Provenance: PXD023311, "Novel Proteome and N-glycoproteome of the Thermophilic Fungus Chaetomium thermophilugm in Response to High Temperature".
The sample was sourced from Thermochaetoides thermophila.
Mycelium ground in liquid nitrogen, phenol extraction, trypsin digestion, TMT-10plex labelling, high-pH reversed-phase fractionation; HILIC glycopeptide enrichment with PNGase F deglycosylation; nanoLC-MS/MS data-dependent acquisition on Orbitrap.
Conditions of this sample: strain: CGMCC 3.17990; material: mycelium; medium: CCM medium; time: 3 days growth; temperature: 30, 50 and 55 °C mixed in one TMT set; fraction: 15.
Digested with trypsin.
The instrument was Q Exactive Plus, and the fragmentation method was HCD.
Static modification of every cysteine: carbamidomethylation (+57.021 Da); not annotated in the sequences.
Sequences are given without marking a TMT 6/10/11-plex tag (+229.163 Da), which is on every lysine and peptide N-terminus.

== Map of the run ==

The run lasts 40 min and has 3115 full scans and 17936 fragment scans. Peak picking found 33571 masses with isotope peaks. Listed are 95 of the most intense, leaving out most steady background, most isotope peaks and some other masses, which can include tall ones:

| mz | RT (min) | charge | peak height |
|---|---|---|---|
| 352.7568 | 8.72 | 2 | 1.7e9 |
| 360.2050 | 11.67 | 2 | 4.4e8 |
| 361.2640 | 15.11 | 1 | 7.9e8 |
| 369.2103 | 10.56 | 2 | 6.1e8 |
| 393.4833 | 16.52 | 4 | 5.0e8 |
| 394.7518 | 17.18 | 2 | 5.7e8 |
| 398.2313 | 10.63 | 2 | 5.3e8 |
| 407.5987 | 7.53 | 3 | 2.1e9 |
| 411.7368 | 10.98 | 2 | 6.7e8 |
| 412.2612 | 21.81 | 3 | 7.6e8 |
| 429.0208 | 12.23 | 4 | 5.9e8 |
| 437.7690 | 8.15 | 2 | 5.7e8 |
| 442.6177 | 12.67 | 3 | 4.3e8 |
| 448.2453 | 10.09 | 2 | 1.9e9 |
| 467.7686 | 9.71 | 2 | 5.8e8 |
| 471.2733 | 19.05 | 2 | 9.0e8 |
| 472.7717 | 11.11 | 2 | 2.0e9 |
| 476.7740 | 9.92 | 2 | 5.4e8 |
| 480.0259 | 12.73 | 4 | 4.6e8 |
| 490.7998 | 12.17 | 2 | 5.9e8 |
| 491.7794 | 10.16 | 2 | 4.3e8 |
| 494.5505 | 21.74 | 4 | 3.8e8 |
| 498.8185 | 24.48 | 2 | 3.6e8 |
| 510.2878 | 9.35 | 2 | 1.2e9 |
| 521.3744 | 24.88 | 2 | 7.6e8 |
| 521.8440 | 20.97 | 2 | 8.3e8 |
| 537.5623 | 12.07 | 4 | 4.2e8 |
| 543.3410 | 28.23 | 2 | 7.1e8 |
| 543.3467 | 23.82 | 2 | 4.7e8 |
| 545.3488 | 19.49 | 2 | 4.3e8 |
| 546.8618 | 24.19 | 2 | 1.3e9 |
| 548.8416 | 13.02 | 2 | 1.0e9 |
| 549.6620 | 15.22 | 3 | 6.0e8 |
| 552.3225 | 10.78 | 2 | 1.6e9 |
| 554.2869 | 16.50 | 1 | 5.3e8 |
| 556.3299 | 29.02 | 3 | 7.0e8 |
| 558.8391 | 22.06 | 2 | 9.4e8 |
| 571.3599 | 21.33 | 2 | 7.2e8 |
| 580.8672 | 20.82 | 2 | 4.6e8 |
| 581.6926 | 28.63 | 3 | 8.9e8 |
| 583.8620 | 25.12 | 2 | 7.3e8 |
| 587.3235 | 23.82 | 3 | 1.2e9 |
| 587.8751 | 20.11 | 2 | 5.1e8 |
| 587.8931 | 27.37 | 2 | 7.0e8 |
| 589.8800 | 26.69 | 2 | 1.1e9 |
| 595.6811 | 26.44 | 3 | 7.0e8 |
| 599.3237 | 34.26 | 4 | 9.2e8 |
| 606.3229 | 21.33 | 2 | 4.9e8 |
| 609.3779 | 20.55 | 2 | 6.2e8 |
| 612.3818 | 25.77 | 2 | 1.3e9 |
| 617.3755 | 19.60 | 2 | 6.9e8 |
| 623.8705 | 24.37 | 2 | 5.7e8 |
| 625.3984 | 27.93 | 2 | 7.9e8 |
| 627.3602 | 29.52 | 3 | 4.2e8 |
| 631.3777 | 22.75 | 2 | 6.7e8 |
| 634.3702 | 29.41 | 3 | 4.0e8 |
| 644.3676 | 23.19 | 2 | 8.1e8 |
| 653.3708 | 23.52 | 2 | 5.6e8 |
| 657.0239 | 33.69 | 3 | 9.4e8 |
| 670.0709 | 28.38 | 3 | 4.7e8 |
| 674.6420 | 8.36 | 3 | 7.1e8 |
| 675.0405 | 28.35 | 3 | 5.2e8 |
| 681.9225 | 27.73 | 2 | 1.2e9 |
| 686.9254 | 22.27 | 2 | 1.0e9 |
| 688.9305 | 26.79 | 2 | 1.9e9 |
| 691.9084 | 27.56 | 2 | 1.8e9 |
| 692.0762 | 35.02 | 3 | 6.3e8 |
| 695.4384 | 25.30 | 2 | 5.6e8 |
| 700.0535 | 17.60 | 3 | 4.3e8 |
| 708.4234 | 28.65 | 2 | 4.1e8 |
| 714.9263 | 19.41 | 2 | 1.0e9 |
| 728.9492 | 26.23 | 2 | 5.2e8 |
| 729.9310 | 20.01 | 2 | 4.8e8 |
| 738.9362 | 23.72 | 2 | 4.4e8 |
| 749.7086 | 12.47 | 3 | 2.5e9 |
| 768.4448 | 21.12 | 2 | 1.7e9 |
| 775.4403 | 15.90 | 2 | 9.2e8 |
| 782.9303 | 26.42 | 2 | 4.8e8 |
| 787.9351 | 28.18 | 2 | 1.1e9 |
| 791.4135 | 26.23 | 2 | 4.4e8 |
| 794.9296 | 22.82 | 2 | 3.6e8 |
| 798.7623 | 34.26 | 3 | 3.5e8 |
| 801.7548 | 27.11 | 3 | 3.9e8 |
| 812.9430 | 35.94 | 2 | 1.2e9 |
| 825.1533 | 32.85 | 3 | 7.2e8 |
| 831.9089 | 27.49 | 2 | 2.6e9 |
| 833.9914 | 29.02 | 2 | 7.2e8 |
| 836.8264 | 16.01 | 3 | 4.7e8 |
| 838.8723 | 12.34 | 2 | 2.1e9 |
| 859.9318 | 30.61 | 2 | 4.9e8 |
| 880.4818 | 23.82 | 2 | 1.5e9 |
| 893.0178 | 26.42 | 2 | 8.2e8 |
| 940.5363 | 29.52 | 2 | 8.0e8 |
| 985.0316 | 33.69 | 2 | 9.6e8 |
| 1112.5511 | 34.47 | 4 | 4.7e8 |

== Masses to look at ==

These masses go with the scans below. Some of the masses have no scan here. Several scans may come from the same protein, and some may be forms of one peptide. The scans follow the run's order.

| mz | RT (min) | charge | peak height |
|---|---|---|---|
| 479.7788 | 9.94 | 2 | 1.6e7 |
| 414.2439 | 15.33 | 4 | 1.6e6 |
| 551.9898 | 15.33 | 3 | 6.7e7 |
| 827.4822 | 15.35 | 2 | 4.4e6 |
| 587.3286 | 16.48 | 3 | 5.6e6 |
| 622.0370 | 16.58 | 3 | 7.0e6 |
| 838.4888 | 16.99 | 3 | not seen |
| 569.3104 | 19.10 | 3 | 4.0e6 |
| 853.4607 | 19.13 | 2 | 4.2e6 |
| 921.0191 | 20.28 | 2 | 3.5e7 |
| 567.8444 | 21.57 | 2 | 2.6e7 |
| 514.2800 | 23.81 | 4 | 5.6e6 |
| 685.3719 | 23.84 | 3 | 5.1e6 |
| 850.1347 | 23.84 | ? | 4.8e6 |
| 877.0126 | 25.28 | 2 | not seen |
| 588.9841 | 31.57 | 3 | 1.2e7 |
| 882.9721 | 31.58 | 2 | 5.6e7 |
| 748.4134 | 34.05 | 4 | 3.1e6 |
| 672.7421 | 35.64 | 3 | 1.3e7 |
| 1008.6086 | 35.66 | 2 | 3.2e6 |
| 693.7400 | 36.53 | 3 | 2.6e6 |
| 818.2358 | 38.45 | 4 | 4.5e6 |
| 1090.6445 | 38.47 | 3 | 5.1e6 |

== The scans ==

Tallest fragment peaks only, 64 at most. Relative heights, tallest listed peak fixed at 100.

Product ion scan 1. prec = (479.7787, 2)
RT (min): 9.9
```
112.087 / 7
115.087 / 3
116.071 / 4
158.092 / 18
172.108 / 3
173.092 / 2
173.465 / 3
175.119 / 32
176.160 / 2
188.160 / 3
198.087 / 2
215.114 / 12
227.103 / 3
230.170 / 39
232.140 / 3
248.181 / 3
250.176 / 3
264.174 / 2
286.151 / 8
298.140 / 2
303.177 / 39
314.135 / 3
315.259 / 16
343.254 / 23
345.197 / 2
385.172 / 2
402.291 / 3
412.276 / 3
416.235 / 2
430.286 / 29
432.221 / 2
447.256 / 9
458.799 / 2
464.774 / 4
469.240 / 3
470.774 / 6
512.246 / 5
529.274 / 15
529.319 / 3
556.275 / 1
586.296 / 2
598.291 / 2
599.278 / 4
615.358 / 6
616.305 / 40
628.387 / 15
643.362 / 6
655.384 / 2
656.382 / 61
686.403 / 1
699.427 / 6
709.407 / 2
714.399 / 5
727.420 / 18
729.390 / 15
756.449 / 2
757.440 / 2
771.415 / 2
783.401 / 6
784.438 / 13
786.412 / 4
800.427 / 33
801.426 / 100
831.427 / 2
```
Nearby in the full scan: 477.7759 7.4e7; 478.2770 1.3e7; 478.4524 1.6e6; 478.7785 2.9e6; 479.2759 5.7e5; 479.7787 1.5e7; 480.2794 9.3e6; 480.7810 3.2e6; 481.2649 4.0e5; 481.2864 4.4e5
Ranked matches:
  ISPEAGR: 0.99
From: Caffeine-induced death protein Cid2 (CTHT_0031540, G0S4M5, Chaetomium thermophilum)
Annotated peaks: 656.382 (b4), 616.305 (y6), 303.177 (y3), 230.170 (whole tag), 175.119 (y1), 430.286 (b2), 343.254 (b1), 727.420 (b5), 158.092 (y1-NH3), 315.259 (a1), 628.387 (a4), 529.274 (y5), 784.438 (b6), 215.114 (y2-NH3), 286.151 (y3-NH3), 112.087 (R-NH3 immonium), 470.774 (p-H2O 2+), 699.427 (a5), 512.246 (y5-NH3), 599.278 (y6-NH3), 227.103 (int(PE)), 412.276 (b2-H2O), 232.140 (y2), 314.135 (int(SPE)), 402.291 (a2), 298.140 (int(PEA)), 756.449 (a6), 385.172 (int(SPEA)), 598.291 (y6-H2O), 709.407 (b5-H2O), 432.221 (y4)

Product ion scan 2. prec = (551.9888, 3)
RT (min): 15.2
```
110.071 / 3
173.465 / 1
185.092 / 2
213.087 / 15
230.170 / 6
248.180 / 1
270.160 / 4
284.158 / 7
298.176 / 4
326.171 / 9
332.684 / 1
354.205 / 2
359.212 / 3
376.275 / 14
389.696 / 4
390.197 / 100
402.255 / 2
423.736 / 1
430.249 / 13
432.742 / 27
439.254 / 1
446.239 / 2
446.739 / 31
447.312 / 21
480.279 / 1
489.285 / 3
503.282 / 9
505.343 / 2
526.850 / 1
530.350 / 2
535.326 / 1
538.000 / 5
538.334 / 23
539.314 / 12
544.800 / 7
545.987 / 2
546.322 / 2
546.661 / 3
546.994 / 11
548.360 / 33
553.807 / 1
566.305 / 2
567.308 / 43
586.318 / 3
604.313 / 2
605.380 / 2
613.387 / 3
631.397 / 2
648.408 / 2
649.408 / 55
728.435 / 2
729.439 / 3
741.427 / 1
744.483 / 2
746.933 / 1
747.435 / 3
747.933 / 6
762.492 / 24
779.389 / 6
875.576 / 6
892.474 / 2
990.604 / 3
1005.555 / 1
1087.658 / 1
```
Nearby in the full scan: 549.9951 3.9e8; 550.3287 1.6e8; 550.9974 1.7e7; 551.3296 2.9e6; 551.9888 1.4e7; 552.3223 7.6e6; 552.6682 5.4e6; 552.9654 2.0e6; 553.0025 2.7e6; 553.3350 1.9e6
Ranked matches:
  EAHPDILTTAK: 0.99
From: acetylornithine transaminase (CTHT_0015760, G0S227, Chaetomium thermophilum)
Annotated peaks: 390.197 (b5 2+), 649.408 (y4), 567.308 (b3), 548.360 (y3), 446.739 (b6 2+), 762.492 (y5), 447.312 (y2), 213.087 (int(PD)), 376.275 (y1), 430.249 (b2), 539.314 (a3), 503.282 (b7 2+), 326.171 (int(PDI)), 284.158 (b3 2+), 544.800 (b8-H2O 2+), 779.389 (b5), 230.170 (whole tag), 875.576 (y6), 359.212 (b1), 546.661 (p-H2O 3+ 2nd isotope), 110.071 (H immonium), 990.604 (y7), 892.474 (b6), 546.322 (p-H2O 3+ isotope), 631.397 (y4-H2O), 744.483 (y5-H2O), 545.987 (p-H2O 3+), 402.255 (a2), 185.092 (int(PD-CO)), 530.350 (y3-H2O), 439.254 (int(PDIL)), 535.326 (y8-H2O 2+), 553.807 (b8 2+), 332.684 (b4 2+), 1005.555 (b7), 1087.658 (y8)

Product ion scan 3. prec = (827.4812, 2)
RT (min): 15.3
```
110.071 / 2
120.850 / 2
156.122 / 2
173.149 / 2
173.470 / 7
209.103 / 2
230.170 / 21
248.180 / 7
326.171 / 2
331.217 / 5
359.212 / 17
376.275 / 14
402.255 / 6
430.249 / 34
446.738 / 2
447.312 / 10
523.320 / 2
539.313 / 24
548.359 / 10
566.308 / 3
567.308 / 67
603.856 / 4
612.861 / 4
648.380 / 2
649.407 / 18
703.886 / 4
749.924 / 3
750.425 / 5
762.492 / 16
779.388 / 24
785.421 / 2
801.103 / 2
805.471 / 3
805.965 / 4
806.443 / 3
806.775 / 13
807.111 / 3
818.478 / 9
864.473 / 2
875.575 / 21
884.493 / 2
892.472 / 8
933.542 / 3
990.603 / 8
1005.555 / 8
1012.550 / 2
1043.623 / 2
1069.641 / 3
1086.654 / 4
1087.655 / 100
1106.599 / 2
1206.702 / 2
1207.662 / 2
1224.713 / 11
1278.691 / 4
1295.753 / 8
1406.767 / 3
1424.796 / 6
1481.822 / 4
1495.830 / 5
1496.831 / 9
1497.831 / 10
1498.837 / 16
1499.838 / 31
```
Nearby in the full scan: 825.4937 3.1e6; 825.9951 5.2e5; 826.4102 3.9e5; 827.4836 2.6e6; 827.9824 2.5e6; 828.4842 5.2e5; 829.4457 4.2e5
The same neutral mass as scan 2, at another charge and at about the same time. Recurring here: that scan's y1, y2, y3, y4, y5, y6, y7 and y8.
Ranked matches:
  EAHPDILTTAK: 0.99
From: acetylornithine transaminase (CTHT_0015760, G0S227, Chaetomium thermophilum)
Annotated peaks: 1087.655 (y8), 567.308 (b3), 430.249 (b2), 779.388 (b5), 539.313 (a3), 875.575 (y6), 230.170 (whole tag), 649.407 (y4), 359.212 (b1), 762.492 (y5), 376.275 (y1), 1224.713 (y9), 548.359 (y3), 447.312 (y2), 818.478 (p-H2O 2+), 1295.753 (y10), 1005.555 (b7), 892.472 (b6), 990.603 (y7), 402.255 (a2), 331.217 (a1), 603.856 (y9-H2O 2+), 612.861 (y9 2+), 1278.691 (b10), 1069.641 (y8-H2O), 209.103 (int(AH)), 326.171 (int(PDI)), 864.473 (a6), 648.380 (y10 2+), 1106.599 (b8), 446.738 (b6 2+), 1207.662 (b9), 110.071 (H immonium), 1206.702 (y9-H2O)

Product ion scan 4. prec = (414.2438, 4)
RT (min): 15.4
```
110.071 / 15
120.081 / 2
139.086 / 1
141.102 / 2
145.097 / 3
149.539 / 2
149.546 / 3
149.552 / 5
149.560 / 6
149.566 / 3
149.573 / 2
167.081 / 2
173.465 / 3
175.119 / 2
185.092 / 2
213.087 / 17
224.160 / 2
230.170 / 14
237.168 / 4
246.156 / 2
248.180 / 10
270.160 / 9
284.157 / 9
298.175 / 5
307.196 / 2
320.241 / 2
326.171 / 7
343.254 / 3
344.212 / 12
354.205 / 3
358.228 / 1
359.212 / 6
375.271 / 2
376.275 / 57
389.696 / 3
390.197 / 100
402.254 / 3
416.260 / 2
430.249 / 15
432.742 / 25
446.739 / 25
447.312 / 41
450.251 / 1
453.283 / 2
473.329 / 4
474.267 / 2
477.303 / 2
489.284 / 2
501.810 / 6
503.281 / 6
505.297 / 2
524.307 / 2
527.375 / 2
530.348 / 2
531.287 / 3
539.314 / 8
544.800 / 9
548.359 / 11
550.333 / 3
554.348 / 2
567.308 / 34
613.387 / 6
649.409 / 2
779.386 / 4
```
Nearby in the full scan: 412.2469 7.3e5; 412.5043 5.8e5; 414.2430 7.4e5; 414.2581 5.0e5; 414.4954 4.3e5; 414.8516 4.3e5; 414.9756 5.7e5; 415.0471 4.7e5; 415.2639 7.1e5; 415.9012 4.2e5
The same neutral mass as scan 2, in a different charge state and at about the same time. Shared peaks include that scan's b5, b5 2+, b6 2+, b7 2+, y1, y2, y3 and y4.
Ranked matches:
  EAHPDILTTAK: 0.99
From: acetylornithine transaminase (CTHT_0015760, G0S227, Chaetomium thermophilum)
Annotated peaks: 390.197 (b5 2+), 376.275 (y1), 447.312 (y2), 567.308 (b3), 446.739 (b6 2+), 213.087 (int(PD)), 110.071 (H immonium), 430.249 (b2), 230.170 (whole tag), 548.359 (y3), 284.157 (b3 2+), 544.800 (b8-H2O 2+), 539.314 (a3), 326.171 (int(PDI)), 359.212 (b1), 503.281 (b7 2+), 779.386 (b5), 402.254 (a2), 185.092 (int(PD-CO)), 649.409 (y4), 224.160 (y2 2+), 530.348 (y3-H2O)

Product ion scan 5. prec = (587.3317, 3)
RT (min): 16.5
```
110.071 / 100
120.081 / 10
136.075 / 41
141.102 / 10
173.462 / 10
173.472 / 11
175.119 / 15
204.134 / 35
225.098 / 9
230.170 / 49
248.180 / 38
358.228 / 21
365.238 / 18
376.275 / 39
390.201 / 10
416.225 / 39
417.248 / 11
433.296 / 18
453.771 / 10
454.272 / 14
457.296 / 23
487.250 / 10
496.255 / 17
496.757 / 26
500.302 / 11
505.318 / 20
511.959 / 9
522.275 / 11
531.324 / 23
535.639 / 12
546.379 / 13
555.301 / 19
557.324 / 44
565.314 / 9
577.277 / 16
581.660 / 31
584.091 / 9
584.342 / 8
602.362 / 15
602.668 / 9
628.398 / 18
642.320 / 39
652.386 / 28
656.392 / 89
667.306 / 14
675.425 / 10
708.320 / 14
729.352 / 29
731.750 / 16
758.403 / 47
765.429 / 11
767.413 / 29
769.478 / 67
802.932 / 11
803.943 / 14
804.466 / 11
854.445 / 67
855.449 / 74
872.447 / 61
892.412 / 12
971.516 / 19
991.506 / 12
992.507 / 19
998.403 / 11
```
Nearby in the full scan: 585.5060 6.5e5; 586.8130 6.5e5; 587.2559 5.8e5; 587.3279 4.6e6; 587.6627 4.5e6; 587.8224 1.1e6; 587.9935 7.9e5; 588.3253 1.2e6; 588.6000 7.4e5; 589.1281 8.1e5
Ranked matches:
  QAAGVIHSDFEK: 0.99
From: Obg-like ATPase 1 (CTHT_0053310, G0SDX2, Chaetomium thermophilum)
Annotated peaks: 110.071 (H immonium), 656.392 (b5), 769.478 (b6), 854.445 (y5), 230.170 (whole tag), 557.324 (b4), 376.275 (y1), 767.413 (y4), 652.386 (y3), 358.228 (b1), 505.318 (y2), 628.398 (a5), 496.255 (y6 2+), 991.506 (y6), 500.302 (b3), 120.081 (F immonium), 453.771 (b7 2+), 487.250 (y6-H2O 2+)

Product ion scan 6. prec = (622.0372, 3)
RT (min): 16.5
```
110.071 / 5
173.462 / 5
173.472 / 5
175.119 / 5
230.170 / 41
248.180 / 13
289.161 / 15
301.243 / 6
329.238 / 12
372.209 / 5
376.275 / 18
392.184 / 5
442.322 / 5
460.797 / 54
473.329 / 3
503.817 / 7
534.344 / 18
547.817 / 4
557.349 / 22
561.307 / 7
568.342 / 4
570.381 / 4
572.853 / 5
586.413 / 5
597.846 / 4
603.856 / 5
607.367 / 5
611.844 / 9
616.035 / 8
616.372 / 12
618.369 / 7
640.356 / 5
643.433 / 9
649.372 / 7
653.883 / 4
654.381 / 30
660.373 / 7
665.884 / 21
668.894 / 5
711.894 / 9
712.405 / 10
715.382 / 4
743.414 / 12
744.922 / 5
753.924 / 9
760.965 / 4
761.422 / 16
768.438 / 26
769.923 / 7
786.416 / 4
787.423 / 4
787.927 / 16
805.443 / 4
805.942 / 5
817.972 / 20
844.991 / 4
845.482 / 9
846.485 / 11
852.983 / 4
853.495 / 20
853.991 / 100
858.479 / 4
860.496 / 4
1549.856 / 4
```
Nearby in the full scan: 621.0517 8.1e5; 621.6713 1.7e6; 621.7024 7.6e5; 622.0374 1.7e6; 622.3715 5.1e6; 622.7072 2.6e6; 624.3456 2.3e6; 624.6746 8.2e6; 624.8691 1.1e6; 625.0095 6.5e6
Ranked matches:
  VLDTAEKDASK: 0.99
From: Cytochrome oxidase c assembly-domain-containing protein (CTHT_0044980, G0S990, Chaetomium thermophilum)
Annotated peaks: 230.170 (whole tag), 654.381 (y8 2+), 768.438 (y10 2+), 557.349 (b3), 665.884 (b8 2+), 534.344 (y3), 376.275 (y1), 329.238 (b1), 616.372 (p-H2O 3+ isotope), 711.894 (y9 2+), 616.035 (p-H2O 3+), 503.817 (y5 2+), 649.372 (y4), 301.243 (a1), 603.856 (y7 2+), 442.322 (b2), 744.922 (b10 2+), 858.479 (b6), 568.342 (y6 2+)

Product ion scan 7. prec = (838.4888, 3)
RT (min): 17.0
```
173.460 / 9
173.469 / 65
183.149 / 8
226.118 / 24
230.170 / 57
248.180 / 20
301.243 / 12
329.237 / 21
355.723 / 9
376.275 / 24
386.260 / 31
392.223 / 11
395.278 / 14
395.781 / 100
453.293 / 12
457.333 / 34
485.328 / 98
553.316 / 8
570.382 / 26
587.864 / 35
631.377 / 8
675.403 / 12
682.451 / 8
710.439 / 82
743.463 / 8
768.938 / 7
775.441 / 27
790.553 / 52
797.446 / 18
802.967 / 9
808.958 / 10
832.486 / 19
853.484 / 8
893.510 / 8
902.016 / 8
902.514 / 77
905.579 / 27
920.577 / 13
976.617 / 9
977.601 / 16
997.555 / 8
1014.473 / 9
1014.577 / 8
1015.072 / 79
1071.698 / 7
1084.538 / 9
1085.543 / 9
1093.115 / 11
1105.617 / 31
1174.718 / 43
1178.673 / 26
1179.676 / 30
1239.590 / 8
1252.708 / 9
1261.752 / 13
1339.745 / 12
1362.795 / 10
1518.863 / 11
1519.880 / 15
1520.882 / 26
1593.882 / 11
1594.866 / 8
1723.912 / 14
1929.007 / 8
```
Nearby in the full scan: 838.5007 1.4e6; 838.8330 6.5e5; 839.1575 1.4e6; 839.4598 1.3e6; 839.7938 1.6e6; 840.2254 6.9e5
Ranked matches:
  VGVPQPIGSSTSPTAN[+0.9840]GKK: 0.99
From: Protein phosphatase PP2A regulatory subunit B (CTHT_0010180, G0S0I9, Chaetomium thermophilum)
Annotated peaks: 395.781 (y3 2+), 485.328 (b3), 710.439 (b5), 1015.072 (y16 2+), 902.514 (y14 2+), 230.170 (whole tag), 790.553 (y3), 1174.718 (y7), 587.864 (y7 2+), 457.333 (a3), 386.260 (b2), 905.579 (y4), 226.118 (int(PQ)), 376.275 (y1), 329.237 (b1), 832.486 (p-H2O 3+), 797.446 (y12 2+), 977.601 (b8), 1723.912 (b16), 920.577 (b7), 1261.752 (y8), 1339.745 (b12), 453.293 (y4 2+), 301.243 (a1), 1593.882 (y12), 1518.863 (y11-H2O), 1093.115 (y18 2+), 1362.795 (y9), 976.617 (y5), 1252.708 (b11), 893.510 (y14-H2O 2+), 631.377 (y8 2+), 768.938 (y11 2+)

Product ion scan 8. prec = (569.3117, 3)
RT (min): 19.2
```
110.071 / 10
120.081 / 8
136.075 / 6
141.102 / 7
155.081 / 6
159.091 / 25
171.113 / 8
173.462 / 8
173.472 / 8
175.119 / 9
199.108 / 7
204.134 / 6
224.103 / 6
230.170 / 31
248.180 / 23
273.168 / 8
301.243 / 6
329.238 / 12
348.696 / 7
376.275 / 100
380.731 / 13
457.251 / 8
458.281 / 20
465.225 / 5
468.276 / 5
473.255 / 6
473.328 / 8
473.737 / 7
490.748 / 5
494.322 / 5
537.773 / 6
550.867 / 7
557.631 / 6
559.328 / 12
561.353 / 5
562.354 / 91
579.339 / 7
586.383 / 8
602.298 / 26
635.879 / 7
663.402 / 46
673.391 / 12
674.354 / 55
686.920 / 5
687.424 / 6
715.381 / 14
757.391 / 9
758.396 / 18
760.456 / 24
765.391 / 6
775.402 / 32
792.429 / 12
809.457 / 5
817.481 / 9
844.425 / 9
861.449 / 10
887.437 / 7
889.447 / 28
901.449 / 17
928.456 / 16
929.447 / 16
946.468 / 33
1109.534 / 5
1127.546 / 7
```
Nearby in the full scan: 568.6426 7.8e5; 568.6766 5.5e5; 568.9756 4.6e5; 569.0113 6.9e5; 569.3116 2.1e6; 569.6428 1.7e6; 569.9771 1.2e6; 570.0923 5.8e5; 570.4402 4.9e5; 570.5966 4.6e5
Ranked matches:
  VETDTNGPTWK: 0.99
From: Protein phosphatase PP2A regulatory subunit B (CTHT_0010180, G0S0I9, Chaetomium thermophilum)
Annotated peaks: 376.275 (y1), 562.354 (y2), 674.354 (b4), 663.402 (y3), 946.468 (b7), 775.402 (b5), 230.170 (whole tag), 889.447 (b6), 159.091 (W immonium), 760.456 (y4), 458.281 (b2), 929.447 (b7-NH3), 928.456 (b7-H2O), 380.731 (y4 2+), 329.238 (b1), 559.328 (b3), 861.449 (a6), 757.391 (b5-H2O), 817.481 (y5), 273.168 (y2-NH3 2+), 171.113 (int(PT-CO)), 1127.546 (b9-NH3), 199.108 (int(PT)), 155.081 (int(GP)), 301.243 (a1)

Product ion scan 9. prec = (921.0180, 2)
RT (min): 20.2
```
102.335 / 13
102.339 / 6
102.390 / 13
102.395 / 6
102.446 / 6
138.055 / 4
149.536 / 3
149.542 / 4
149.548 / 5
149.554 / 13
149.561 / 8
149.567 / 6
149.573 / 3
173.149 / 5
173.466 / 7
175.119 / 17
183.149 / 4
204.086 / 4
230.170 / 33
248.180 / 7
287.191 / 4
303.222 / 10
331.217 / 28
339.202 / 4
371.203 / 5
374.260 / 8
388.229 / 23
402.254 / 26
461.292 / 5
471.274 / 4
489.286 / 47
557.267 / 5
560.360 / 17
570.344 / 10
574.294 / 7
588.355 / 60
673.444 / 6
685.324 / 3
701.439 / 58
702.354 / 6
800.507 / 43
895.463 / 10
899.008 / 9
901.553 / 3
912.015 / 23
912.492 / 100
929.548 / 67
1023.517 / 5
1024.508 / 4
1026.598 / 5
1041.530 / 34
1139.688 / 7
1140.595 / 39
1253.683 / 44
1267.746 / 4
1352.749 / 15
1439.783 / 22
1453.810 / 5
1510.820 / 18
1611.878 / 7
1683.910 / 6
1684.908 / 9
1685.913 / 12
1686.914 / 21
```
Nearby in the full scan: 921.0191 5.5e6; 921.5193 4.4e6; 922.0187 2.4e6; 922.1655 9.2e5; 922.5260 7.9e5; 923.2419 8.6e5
Ranked matches:
  TASVIVEPIQGEGGVR: 0.99
From: acetylornithine transaminase (CTHT_0015760, G0S227, Chaetomium thermophilum)
Annotated peaks: 912.492 (y9), 929.548 (b7), 588.355 (b4), 701.439 (b5), 489.286 (b3), 1253.683 (y12), 800.507 (b6), 1140.595 (y11), 1041.530 (y10), 230.170 (whole tag), 331.217 (b1), 402.254 (b2), 912.015 (p-H2O 2+), 388.229 (y4), 1439.783 (y14), 1510.820 (b13), 560.360 (a4), 175.119 (y1), 1352.749 (y13), 303.222 (a1), 895.463 (y9-NH3), 570.344 (b4-H2O), 374.260 (a2), 574.294 (y6), 1139.688 (b9), 673.444 (a5), 702.354 (y7), 1453.810 (b12), 1023.517 (y10-H2O), 557.267 (y6-NH3), 371.203 (y4-NH3), 461.292 (a3), 1026.598 (b8), 471.274 (b3-H2O), 339.202 (int(PIQ)), 1267.746 (b10), 1024.508 (y10-NH3), 685.324 (y7-NH3), 901.553 (a7)

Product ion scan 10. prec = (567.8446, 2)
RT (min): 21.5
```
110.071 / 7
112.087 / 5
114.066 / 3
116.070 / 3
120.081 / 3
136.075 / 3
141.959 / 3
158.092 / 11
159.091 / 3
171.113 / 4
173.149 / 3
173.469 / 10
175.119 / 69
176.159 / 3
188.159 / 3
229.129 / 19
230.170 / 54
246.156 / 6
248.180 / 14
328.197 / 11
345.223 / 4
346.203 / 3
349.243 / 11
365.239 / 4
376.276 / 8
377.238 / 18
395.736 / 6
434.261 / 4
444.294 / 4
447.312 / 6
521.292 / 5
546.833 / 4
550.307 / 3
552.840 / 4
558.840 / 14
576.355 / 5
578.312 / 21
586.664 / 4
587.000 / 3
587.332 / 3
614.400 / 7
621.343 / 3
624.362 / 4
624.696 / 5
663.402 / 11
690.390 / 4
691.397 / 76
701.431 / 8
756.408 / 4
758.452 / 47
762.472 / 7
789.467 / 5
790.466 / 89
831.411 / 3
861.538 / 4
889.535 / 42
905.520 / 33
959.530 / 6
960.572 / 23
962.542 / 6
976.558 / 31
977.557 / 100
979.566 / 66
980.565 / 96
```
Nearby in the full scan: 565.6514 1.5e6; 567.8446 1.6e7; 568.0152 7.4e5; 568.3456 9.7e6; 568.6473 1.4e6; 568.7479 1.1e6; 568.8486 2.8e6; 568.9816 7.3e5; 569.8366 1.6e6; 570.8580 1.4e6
Ranked matches:
  FGSGLVVAR: 0.99
From: Putative LAS seventeen-binding protein (CTHT_0044180, G0S914, Chaetomium thermophilum)
Annotated peaks: 790.466 (b6), 691.397 (b5), 175.119 (y1), 230.170 (whole tag), 758.452 (y8), 889.535 (b7), 960.572 (b8), 578.312 (b4), 229.129 (y2-NH3), 377.238 (b1), 558.840 (p-H2O 2+), 663.402 (a5), 349.243 (a1), 328.197 (y3-NH3), 158.092 (y1-NH3), 701.431 (y7), 762.472 (a6), 614.400 (y6), 246.156 (y2), 521.292 (b3), 112.087 (R-NH3 immonium), 434.261 (b2), 345.223 (y3), 171.113 (int(GL)), 861.538 (a7), 444.294 (y4), 120.081 (F immonium)

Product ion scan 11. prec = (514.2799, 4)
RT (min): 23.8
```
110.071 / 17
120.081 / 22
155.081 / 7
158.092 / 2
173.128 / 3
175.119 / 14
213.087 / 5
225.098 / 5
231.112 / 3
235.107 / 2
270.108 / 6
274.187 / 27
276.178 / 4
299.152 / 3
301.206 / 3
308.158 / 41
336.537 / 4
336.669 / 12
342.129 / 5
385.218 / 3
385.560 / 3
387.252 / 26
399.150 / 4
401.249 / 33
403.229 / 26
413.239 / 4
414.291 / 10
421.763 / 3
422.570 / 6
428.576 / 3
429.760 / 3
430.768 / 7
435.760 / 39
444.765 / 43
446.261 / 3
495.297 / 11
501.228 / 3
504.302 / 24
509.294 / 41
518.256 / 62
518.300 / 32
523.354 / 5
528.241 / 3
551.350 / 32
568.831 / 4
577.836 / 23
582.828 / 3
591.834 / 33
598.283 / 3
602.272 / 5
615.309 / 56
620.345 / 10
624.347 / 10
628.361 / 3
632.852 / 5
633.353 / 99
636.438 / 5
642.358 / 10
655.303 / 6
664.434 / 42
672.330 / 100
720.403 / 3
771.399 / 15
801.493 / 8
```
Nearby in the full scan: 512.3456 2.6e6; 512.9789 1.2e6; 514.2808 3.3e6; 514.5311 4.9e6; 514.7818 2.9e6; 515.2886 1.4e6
Ranked matches:
  ALHLHSFFTVGPDEVR: 0.99
From: Obg-like ATPase 1 (CTHT_0053310, G0SDX2, Chaetomium thermophilum)
Annotated peaks: 672.330 (y6), 633.353 (b9-H2O 2+), 518.256 (y4), 615.309 (y5), 444.765 (b6 2+), 664.434 (b4), 509.294 (b7-H2O 2+), 308.158 (y5 2+), 435.760 (b6-H2O 2+), 401.249 (b5 2+), 591.834 (b8 2+), 551.350 (b3), 518.300 (b7 2+), 274.187 (y2), 403.229 (y3), 120.081 (F immonium), 110.071 (H immonium), 771.399 (y7), 175.119 (y1), 336.669 (y6 2+), 642.358 (b9 2+), 414.291 (b2), 801.493 (b5), 155.081 (int(GP)), 655.303 (y6-NH3), 270.108 (int(GPD)), 342.129 (int(PDE)), 636.438 (a4), 523.354 (a3), 213.087 (int(PD)), 225.098 (int(HS)), 399.150 (int(GPDE)), 276.178 (b3 2+), 385.218 (y3-H2O), 501.228 (y4-NH3), 582.828 (b8-H2O 2+), 301.206 (b1), 598.283 (y5-NH3), 720.403 (b11 2+), 299.152 (y5-H2O 2+), 428.576 (b9 3+), 158.092 (y1-NH3), 235.107 (int(SF))

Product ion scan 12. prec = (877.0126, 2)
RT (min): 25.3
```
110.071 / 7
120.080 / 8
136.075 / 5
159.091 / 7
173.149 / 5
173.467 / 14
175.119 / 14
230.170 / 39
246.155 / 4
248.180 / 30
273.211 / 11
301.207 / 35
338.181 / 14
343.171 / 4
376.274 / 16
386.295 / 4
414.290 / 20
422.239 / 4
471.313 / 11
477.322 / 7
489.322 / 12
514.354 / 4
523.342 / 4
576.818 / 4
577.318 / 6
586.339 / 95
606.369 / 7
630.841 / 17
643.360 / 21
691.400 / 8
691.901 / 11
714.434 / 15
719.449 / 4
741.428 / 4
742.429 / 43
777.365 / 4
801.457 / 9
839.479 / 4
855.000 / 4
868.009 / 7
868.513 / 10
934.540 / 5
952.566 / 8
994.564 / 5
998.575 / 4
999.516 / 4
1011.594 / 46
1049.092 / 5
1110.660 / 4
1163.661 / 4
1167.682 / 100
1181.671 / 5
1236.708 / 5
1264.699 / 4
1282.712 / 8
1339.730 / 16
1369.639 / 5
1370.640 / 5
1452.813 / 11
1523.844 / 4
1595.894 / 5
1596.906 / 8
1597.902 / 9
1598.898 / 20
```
Ranked matches:
  ALGN[+0.9840]GVPIGATIVNAR: 0.99
From: acetylornithine transaminase (CTHT_0015760, G0S227, Chaetomium thermophilum)
Annotated peaks: 1167.682 (y12), 586.339 (b4), 1011.594 (y10), 742.429 (b6), 230.170 (whole tag), 301.207 (b1), 643.360 (b5), 414.290 (b2), 1339.730 (y14), 714.434 (a6), 175.119 (y1), 471.313 (b3), 273.211 (a1), 1452.813 (y15), 868.513 (p-H2O 2+ isotope), 801.457 (y8), 1282.712 (y13), 952.566 (b8), 868.009 (p-H2O 2+), 1181.671 (b11), 994.564 (y10-NH3), 839.479 (b7), 1163.661 (b11-H2O), 1264.699 (y13-H2O), 1110.660 (y11), 343.171 (y3-NH3), 386.295 (a2), 246.155 (y2)

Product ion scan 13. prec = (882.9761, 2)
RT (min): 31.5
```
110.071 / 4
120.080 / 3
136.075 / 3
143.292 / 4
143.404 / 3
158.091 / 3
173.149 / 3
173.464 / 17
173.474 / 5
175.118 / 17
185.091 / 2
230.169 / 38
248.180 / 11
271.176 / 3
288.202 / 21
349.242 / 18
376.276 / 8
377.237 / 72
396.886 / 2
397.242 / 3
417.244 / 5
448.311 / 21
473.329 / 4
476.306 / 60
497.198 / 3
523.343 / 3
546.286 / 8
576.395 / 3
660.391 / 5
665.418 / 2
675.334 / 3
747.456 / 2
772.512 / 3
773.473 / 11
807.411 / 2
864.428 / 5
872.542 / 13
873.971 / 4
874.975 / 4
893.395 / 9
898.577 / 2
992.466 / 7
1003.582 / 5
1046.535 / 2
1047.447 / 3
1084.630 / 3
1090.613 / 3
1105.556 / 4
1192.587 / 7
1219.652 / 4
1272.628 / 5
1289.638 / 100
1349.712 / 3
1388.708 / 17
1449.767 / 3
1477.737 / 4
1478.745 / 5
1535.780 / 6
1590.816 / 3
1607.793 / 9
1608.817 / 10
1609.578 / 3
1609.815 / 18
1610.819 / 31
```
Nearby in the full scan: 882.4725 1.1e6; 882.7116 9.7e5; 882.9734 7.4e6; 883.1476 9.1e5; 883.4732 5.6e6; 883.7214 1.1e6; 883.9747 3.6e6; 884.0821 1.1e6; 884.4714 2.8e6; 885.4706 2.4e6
Ranked matches:
  FVPSLVMSEEEIR: 0.99
From: acetylornithine transaminase (CTHT_0015760, G0S227, Chaetomium thermophilum)
Annotated peaks: 1289.638 (y11), 377.237 (b1), 476.306 (b2), 230.169 (whole tag), 288.202 (y2), 448.311 (a2), 349.242 (a1), 175.118 (y1), 1388.708 (y12), 872.542 (b6), 773.473 (b5), 893.395 (y7), 546.286 (y4), 1192.587 (y10), 992.466 (y8), 1003.582 (b7), 660.391 (b4), 417.244 (y3), 1478.745 (b11 isotope), 1219.652 (b9), 873.971 (p-H2O 2+), 1477.737 (b11), 1105.556 (y9), 1090.613 (b8), 158.091 (y1-NH3), 1590.816 (b12), 397.242 (int(VPSL)), 120.080 (F immonium), 675.334 (y5), 271.176 (y2-NH3), 185.091 (int(PS))

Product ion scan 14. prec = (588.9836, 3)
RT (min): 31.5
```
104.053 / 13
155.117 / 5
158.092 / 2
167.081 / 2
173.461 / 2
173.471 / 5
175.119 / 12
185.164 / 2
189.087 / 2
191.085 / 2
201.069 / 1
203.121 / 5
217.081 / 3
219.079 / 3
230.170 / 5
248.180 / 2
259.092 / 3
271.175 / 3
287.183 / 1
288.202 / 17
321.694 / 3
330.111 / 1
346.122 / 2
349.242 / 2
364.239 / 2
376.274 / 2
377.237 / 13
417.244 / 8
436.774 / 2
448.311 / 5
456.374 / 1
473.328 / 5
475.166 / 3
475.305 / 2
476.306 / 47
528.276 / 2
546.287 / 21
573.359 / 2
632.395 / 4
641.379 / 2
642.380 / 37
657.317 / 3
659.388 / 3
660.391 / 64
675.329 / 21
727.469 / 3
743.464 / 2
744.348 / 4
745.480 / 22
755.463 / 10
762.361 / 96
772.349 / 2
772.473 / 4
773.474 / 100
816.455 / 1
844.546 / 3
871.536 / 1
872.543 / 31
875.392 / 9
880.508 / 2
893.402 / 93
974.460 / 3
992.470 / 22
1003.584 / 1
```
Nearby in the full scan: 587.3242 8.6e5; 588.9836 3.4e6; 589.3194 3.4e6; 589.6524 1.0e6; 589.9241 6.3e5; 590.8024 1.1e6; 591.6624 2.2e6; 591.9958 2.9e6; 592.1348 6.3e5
Same neutral mass as scan 13, at another charge and at about the same time. The peaks in common include that scan's b7, y1, y2, y3, y4, y5, y7 and y8.
Ranked matches:
  FVPSLVMSEEEIR: 0.99
From: acetylornithine transaminase (CTHT_0015760, G0S227, Chaetomium thermophilum)
Annotated peaks: 773.474 (b5), 762.361 (y6), 893.402 (y7), 660.391 (b4), 476.306 (b2), 642.380 (b4-H2O), 872.543 (b6), 745.480 (a5), 992.470 (y8), 546.287 (y4), 675.329 (y5), 288.202 (y2), 104.053 (M immonium), 377.237 (b1), 175.119 (y1), 755.463 (b5-H2O), 875.392 (y7-H2O), 417.244 (y3), 230.170 (whole tag), 448.311 (a2), 744.348 (y6-H2O), 632.395 (a4), 475.166 (int(SEEE)), 259.092 (int(EE)), 217.081 (int(SE)), 271.175 (y2-NH3), 657.317 (y5-H2O), 219.079 (int(MS)), 844.546 (a6), 974.460 (y8-H2O), 346.122 (int(SEE)), 191.085 (int(MS-CO)), 189.087 (int(SE-CO)), 158.092 (y1-NH3), 349.242 (a1), 573.359 (b3), 528.276 (y4-H2O), 201.069 (int(MS-H2O)), 1003.584 (b7)

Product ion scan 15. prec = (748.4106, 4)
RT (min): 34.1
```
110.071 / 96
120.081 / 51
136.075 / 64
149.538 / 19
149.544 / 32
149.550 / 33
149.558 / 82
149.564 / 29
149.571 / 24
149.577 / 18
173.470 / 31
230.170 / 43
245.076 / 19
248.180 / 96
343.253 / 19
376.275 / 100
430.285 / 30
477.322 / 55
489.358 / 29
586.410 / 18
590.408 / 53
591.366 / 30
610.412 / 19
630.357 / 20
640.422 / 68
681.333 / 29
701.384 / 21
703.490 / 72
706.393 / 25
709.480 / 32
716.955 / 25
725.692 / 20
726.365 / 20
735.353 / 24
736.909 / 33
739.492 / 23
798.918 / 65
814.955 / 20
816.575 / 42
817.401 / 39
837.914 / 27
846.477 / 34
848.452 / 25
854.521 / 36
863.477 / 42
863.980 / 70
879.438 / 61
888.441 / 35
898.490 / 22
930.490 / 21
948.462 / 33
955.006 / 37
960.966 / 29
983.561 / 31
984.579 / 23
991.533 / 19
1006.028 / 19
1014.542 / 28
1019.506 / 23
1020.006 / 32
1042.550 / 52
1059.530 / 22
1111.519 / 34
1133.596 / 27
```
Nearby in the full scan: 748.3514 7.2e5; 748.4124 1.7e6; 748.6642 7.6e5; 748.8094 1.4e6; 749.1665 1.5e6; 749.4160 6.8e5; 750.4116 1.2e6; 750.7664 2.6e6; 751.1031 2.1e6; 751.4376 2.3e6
Ranked matches:
  DFNEVNYHLLEATYVHLLLTK: 0.99
From: Uncharacterized protein (CTHT_0033440, G0S5S4, Chaetomium thermophilum)
Annotated peaks: 376.275 (y1), 110.071 (H immonium), 703.490 (y4), 136.075 (Y immonium), 879.438 (b13-H2O 2+), 477.322 (y2), 590.408 (y3), 120.081 (F immonium), 230.170 (whole tag), 816.575 (y5), 817.401 (b5-NH3), 888.441 (b13 2+), 1111.519 (b7), 948.462 (b6), 1020.006 (b15 2+ isotope), 681.333 (b9 2+), 960.966 (b14-H2O 2+), 837.914 (b12 2+), 735.353 (b4), 1019.506 (b15 2+), 725.692 (b16 3+)

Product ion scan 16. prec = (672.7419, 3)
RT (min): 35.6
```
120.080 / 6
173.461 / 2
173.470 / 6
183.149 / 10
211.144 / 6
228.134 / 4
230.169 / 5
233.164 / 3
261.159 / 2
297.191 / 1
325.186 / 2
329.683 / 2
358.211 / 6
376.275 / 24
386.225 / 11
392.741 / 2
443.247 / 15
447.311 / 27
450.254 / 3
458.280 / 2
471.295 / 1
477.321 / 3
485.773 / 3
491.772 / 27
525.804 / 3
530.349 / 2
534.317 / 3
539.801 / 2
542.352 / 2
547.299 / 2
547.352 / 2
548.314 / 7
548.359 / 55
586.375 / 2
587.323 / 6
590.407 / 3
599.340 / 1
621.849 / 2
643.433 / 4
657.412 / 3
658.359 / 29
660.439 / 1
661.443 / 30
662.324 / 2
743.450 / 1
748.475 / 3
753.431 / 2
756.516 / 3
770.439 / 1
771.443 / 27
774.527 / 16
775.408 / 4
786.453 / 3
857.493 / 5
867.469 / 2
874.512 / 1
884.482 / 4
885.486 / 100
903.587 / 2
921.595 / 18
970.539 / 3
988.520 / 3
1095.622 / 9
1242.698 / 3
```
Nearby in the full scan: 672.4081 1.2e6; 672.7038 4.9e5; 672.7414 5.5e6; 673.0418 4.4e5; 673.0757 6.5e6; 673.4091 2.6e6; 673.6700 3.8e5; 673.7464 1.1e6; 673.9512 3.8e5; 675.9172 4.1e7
Ranked matches:
  EVEAINPLFLLTAK: 0.99
From: Obg-like ATPase 1 (CTHT_0053310, G0SDX2, Chaetomium thermophilum)
Annotated peaks: 885.486 (b6), 548.359 (y3), 661.443 (y4), 658.359 (b4), 771.443 (b5), 447.311 (y2), 376.275 (y1), 921.595 (y6), 774.527 (y5), 183.149 (int(PL-CO)), 1095.622 (b8), 211.144 (int(PL)), 358.211 (int(PLF)), 120.080 (F immonium), 587.323 (b3), 857.493 (a6), 230.169 (whole tag), 643.433 (y4-H2O), 228.134 (int(IN)), 756.516 (y5-H2O), 233.164 (int(LF-CO)), 1242.698 (b9), 903.587 (y6-H2O), 458.280 (b2), 261.159 (int(LF)), 530.349 (y3-H2O), 867.469 (b6-H2O), 325.186 (int(INP)), 753.431 (b5-H2O), 743.450 (a5), 471.295 (int(PLFL))

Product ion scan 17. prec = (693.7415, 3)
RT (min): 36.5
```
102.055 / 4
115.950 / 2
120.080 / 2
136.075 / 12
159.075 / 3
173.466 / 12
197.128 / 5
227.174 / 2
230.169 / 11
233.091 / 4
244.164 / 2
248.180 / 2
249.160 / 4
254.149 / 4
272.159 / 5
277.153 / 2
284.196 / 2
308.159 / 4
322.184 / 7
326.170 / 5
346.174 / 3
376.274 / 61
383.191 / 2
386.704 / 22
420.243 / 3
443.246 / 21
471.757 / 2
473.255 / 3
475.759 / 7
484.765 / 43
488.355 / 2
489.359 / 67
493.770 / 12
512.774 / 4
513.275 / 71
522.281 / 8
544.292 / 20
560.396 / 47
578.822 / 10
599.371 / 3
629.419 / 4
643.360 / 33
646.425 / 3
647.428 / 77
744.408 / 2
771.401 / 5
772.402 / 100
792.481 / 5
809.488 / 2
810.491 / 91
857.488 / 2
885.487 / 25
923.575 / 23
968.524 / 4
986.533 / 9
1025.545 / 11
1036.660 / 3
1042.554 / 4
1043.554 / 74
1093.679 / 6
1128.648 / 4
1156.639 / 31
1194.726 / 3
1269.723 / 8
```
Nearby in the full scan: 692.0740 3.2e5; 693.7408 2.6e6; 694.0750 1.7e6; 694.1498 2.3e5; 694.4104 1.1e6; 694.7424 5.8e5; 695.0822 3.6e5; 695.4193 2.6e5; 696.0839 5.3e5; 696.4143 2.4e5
Ranked matches:
  DGAAVEITGLLYSALK: 0.99
From: Glycogen debranching enzyme (CTHT_0056040, G0SC60, Chaetomium thermophilum)
Annotated peaks: 772.402 (b6), 810.491 (y5), 647.428 (y4), 1043.554 (b9), 489.359 (y2), 376.274 (y1), 560.396 (y3), 643.360 (b5), 1156.639 (b10), 885.487 (b7), 923.575 (y6), 443.246 (int(VEIT)), 544.292 (b4), 136.075 (Y immonium), 1025.545 (b9-H2O), 230.169 (whole tag), 986.533 (b8), 1269.723 (b11), 1093.679 (y8), 272.159 (int(ITG)), 792.481 (y5-H2O), 1128.648 (a10), 254.149 (int(ITG-H2O)), 249.160 (int(LY-CO)), 102.055 (E immonium), 629.419 (y4-H2O), 968.524 (b8-H2O), 473.255 (b3), 1194.726 (y9), 159.075 (int(TG)), 1036.660 (y7), 744.408 (a6), 227.174 (int(LL)), 277.153 (int(LY)), 857.488 (a7), 284.196 (int(GLL))

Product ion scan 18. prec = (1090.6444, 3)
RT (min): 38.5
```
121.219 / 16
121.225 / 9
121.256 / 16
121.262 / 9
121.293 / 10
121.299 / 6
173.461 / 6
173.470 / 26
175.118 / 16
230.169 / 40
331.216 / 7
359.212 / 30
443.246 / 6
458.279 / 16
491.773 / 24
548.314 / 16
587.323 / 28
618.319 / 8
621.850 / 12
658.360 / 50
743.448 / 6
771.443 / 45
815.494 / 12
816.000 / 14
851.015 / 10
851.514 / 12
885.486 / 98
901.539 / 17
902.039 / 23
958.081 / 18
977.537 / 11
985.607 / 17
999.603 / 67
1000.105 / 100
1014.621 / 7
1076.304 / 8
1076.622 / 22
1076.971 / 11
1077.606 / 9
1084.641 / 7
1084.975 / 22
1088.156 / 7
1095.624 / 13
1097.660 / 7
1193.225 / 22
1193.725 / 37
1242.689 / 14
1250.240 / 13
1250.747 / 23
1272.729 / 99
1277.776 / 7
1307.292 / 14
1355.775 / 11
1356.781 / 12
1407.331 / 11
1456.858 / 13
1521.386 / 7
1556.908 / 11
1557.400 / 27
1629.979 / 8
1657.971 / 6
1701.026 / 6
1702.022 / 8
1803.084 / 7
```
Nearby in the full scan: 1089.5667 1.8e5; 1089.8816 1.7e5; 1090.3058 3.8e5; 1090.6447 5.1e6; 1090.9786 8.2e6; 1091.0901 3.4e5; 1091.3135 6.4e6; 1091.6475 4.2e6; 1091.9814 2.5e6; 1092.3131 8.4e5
Against scan 16, this peptide measures about 1253.71 Da heavier. The peaks in common include that scan's b2, b3, b4, b5, b6, b8 and b9. Shifted by that mass: that scan's y1 to 1629.979 (y12 here), y2 to 1701.026 (y13 here).
Ranked matches:
  EVEAINPLFLLTAKPVVFLVNLSER: 0.99
From: Obg-like ATPase 1 (CTHT_0053310, G0SDX2, Chaetomium thermophilum)
Annotated peaks: 1000.105 (b14 2+ isotope), 1272.729 (y11), 885.486 (b6), 999.603 (b14 2+), 658.360 (b4), 771.443 (b5), 230.169 (whole tag), 1193.725 (y19 2+ isotope), 359.212 (b1), 587.323 (b3), 1250.747 (y20 2+ isotope), 902.039 (y14 2+ isotope), 1084.975 (p-NH3 3+), 1193.225 (y19 2+), 958.081 (y15 2+), 901.539 (y14 2+), 175.118 (y1), 458.279 (b2), 816.000 (y12 2+ isotope), 1242.689 (b9), 1250.240 (y20 2+), 1095.624 (b8), 851.514 (y13 2+ isotope), 1356.781 (b10 isotope), 815.494 (y12 2+), 1355.775 (b10), 977.537 (y8), 851.015 (y13 2+), 1077.606 (b8-H2O), 1629.979 (y12), 1702.022 (y13 isotope), 618.319 (y5), 1014.621 (y16 2+), 1088.156 (y17 2+), 1097.660 (b16 2+), 331.216 (a1), 1084.641 (p-H2O 3+), 743.448 (a5), 1701.026 (y13)

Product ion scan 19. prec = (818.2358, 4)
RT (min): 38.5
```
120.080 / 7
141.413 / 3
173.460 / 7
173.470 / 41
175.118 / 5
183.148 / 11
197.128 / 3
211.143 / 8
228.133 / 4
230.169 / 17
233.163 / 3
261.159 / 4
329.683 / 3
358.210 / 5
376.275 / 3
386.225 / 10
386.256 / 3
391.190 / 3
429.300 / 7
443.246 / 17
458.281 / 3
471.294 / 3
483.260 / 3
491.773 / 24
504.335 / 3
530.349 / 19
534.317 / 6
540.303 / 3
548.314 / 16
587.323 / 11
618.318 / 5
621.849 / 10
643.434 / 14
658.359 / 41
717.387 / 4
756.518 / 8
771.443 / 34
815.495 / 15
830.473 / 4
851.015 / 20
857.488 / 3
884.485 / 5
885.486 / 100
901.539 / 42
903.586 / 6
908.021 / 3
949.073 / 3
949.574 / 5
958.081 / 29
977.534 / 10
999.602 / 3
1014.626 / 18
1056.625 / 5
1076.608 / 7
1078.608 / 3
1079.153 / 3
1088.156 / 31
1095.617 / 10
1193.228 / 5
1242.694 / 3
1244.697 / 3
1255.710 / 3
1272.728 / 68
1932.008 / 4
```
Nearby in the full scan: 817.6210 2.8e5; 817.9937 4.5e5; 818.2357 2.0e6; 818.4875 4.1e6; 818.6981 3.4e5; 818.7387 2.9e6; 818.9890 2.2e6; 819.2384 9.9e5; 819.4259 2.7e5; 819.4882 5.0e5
The same neutral mass as scan 18, at another charge and at about the same time. Recurring here: that scan's y11, y12 2+, y13 2+, y14 2+, y15 2+, y16 2+, y17 2+ and y19 2+.
Ranked matches:
  EVEAINPLFLLTAKPVVFLVNLSER: 0.99
From: Obg-like ATPase 1 (CTHT_0053310, G0SDX2, Chaetomium thermophilum)
Annotated peaks: 885.486 (b6), 1272.728 (y11), 901.539 (y14 2+), 658.359 (b4), 771.443 (b5), 1088.156 (y17 2+), 958.081 (y15 2+), 851.015 (y13 2+), 530.349 (int(TAK)), 1014.626 (y16 2+), 230.169 (whole tag), 815.495 (y12 2+), 643.434 (int(LTAK)), 183.148 (int(PL-CO)), 587.323 (b3), 977.534 (y8), 1095.617 (b8), 211.143 (int(PL)), 429.300 (int(AK)), 120.080 (F immonium), 1076.608 (y9), 358.210 (int(PLF)), 618.318 (y5), 175.118 (y1), 1193.228 (y19 2+), 949.574 (y15-NH3 2+), 228.133 (int(IN)), 717.387 (y6), 261.159 (int(LF)), 830.473 (y7), 233.163 (int(LF-CO)), 857.488 (a6), 391.190 (y3), 999.602 (b14 2+), 1242.694 (b9), 458.281 (b2), 1255.710 (y11-NH3), 471.294 (int(PLFL)), 1079.153 (y17-H2O 2+), 949.073 (y15-H2O 2+), 197.128 (int(PV))

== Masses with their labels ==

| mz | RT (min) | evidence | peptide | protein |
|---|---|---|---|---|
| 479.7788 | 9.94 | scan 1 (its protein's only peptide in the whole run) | ISPEAGR | Caffeine-induced death protein Cid2 (G0S4M5) (rests on one peptide) |
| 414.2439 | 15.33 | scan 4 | EAHPDILTTAK | acetylornithine transaminase (G0S227) |
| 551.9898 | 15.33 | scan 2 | EAHPDILTTAK | acetylornithine transaminase (G0S227) |
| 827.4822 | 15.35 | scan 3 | EAHPDILTTAK | acetylornithine transaminase (G0S227) |
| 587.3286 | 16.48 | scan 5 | QAAGVIHSDFEK | Obg-like ATPase 1 (G0SDX2) |
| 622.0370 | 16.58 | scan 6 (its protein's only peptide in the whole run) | VLDTAEKDASK | Cytochrome oxidase c assembly-domain-containing protein (G0S990) (rests on one peptide) |
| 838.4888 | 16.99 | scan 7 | VGVPQPIGSSTSPTAN[+0.9840]GKK | Protein phosphatase PP2A regulatory subunit B (G0S0I9) |
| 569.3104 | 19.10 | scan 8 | VETDTNGPTWK | Protein phosphatase PP2A regulatory subunit B (G0S0I9) |
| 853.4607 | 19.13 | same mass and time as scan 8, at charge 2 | VETDTNGPTWK | Protein phosphatase PP2A regulatory subunit B (G0S0I9) |
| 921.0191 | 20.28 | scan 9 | TASVIVEPIQGEGGVR | acetylornithine transaminase (G0S227) |
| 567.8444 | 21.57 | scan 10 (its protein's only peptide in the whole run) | FGSGLVVAR | Putative LAS seventeen-binding protein (G0S914) (rests on one peptide) |
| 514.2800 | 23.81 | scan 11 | ALHLHSFFTVGPDEVR | Obg-like ATPase 1 (G0SDX2) |
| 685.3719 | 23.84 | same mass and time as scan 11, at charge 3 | ALHLHSFFTVGPDEVR | Obg-like ATPase 1 (G0SDX2) |
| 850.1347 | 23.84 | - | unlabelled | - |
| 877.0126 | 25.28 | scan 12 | ALGN[+0.9840]GVPIGATIVNAR | acetylornithine transaminase (G0S227) |
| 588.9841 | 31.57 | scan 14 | FVPSLVMSEEEIR | acetylornithine transaminase (G0S227) |
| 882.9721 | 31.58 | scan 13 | FVPSLVMSEEEIR | acetylornithine transaminase (G0S227) |
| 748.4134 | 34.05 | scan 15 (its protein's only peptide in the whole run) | DFNEVNYHLLEATYVHLLLTK | Uncharacterized protein (G0S5S4) (rests on one peptide) |
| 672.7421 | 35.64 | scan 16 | EVEAINPLFLLTAK | Obg-like ATPase 1 (G0SDX2) |
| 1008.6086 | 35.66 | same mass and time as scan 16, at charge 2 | EVEAINPLFLLTAK | Obg-like ATPase 1 (G0SDX2) |
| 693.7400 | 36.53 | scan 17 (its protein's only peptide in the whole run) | DGAAVEITGLLYSALK | Glycogen debranching enzyme (G0SC60) (rests on one peptide) |
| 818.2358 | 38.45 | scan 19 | EVEAINPLFLLTAKPVVFLVNLSER | Obg-like ATPase 1 (G0SDX2) |
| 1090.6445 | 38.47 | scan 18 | EVEAINPLFLLTAKPVVFLVNLSER | Obg-like ATPase 1 (G0SDX2) |

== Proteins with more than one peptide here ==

- Scans 2, 3, 4, 9, 12, 13 and 14: 4 peptides of acetylornithine transaminase (CTHT_0015760, G0S227, Chaetomium thermophilum). These scans cover residues 236-251, 296-322 and 426-438 of its 452 residues.
- Scans 5, 11, 16, 18 and 19: 4 peptides of Obg-like ATPase 1 (CTHT_0053310, G0SDX2, Chaetomium thermophilum). These scans cover residues 349-373, 441-456 and 468-479 of its 594 residues.
- Scans 7 and 8: 2 peptides of Protein phosphatase PP2A regulatory subunit B (CTHT_0010180, G0S0I9, Chaetomium thermophilum). These scans cover residues 2-12 and 401-419 of its 477 residues.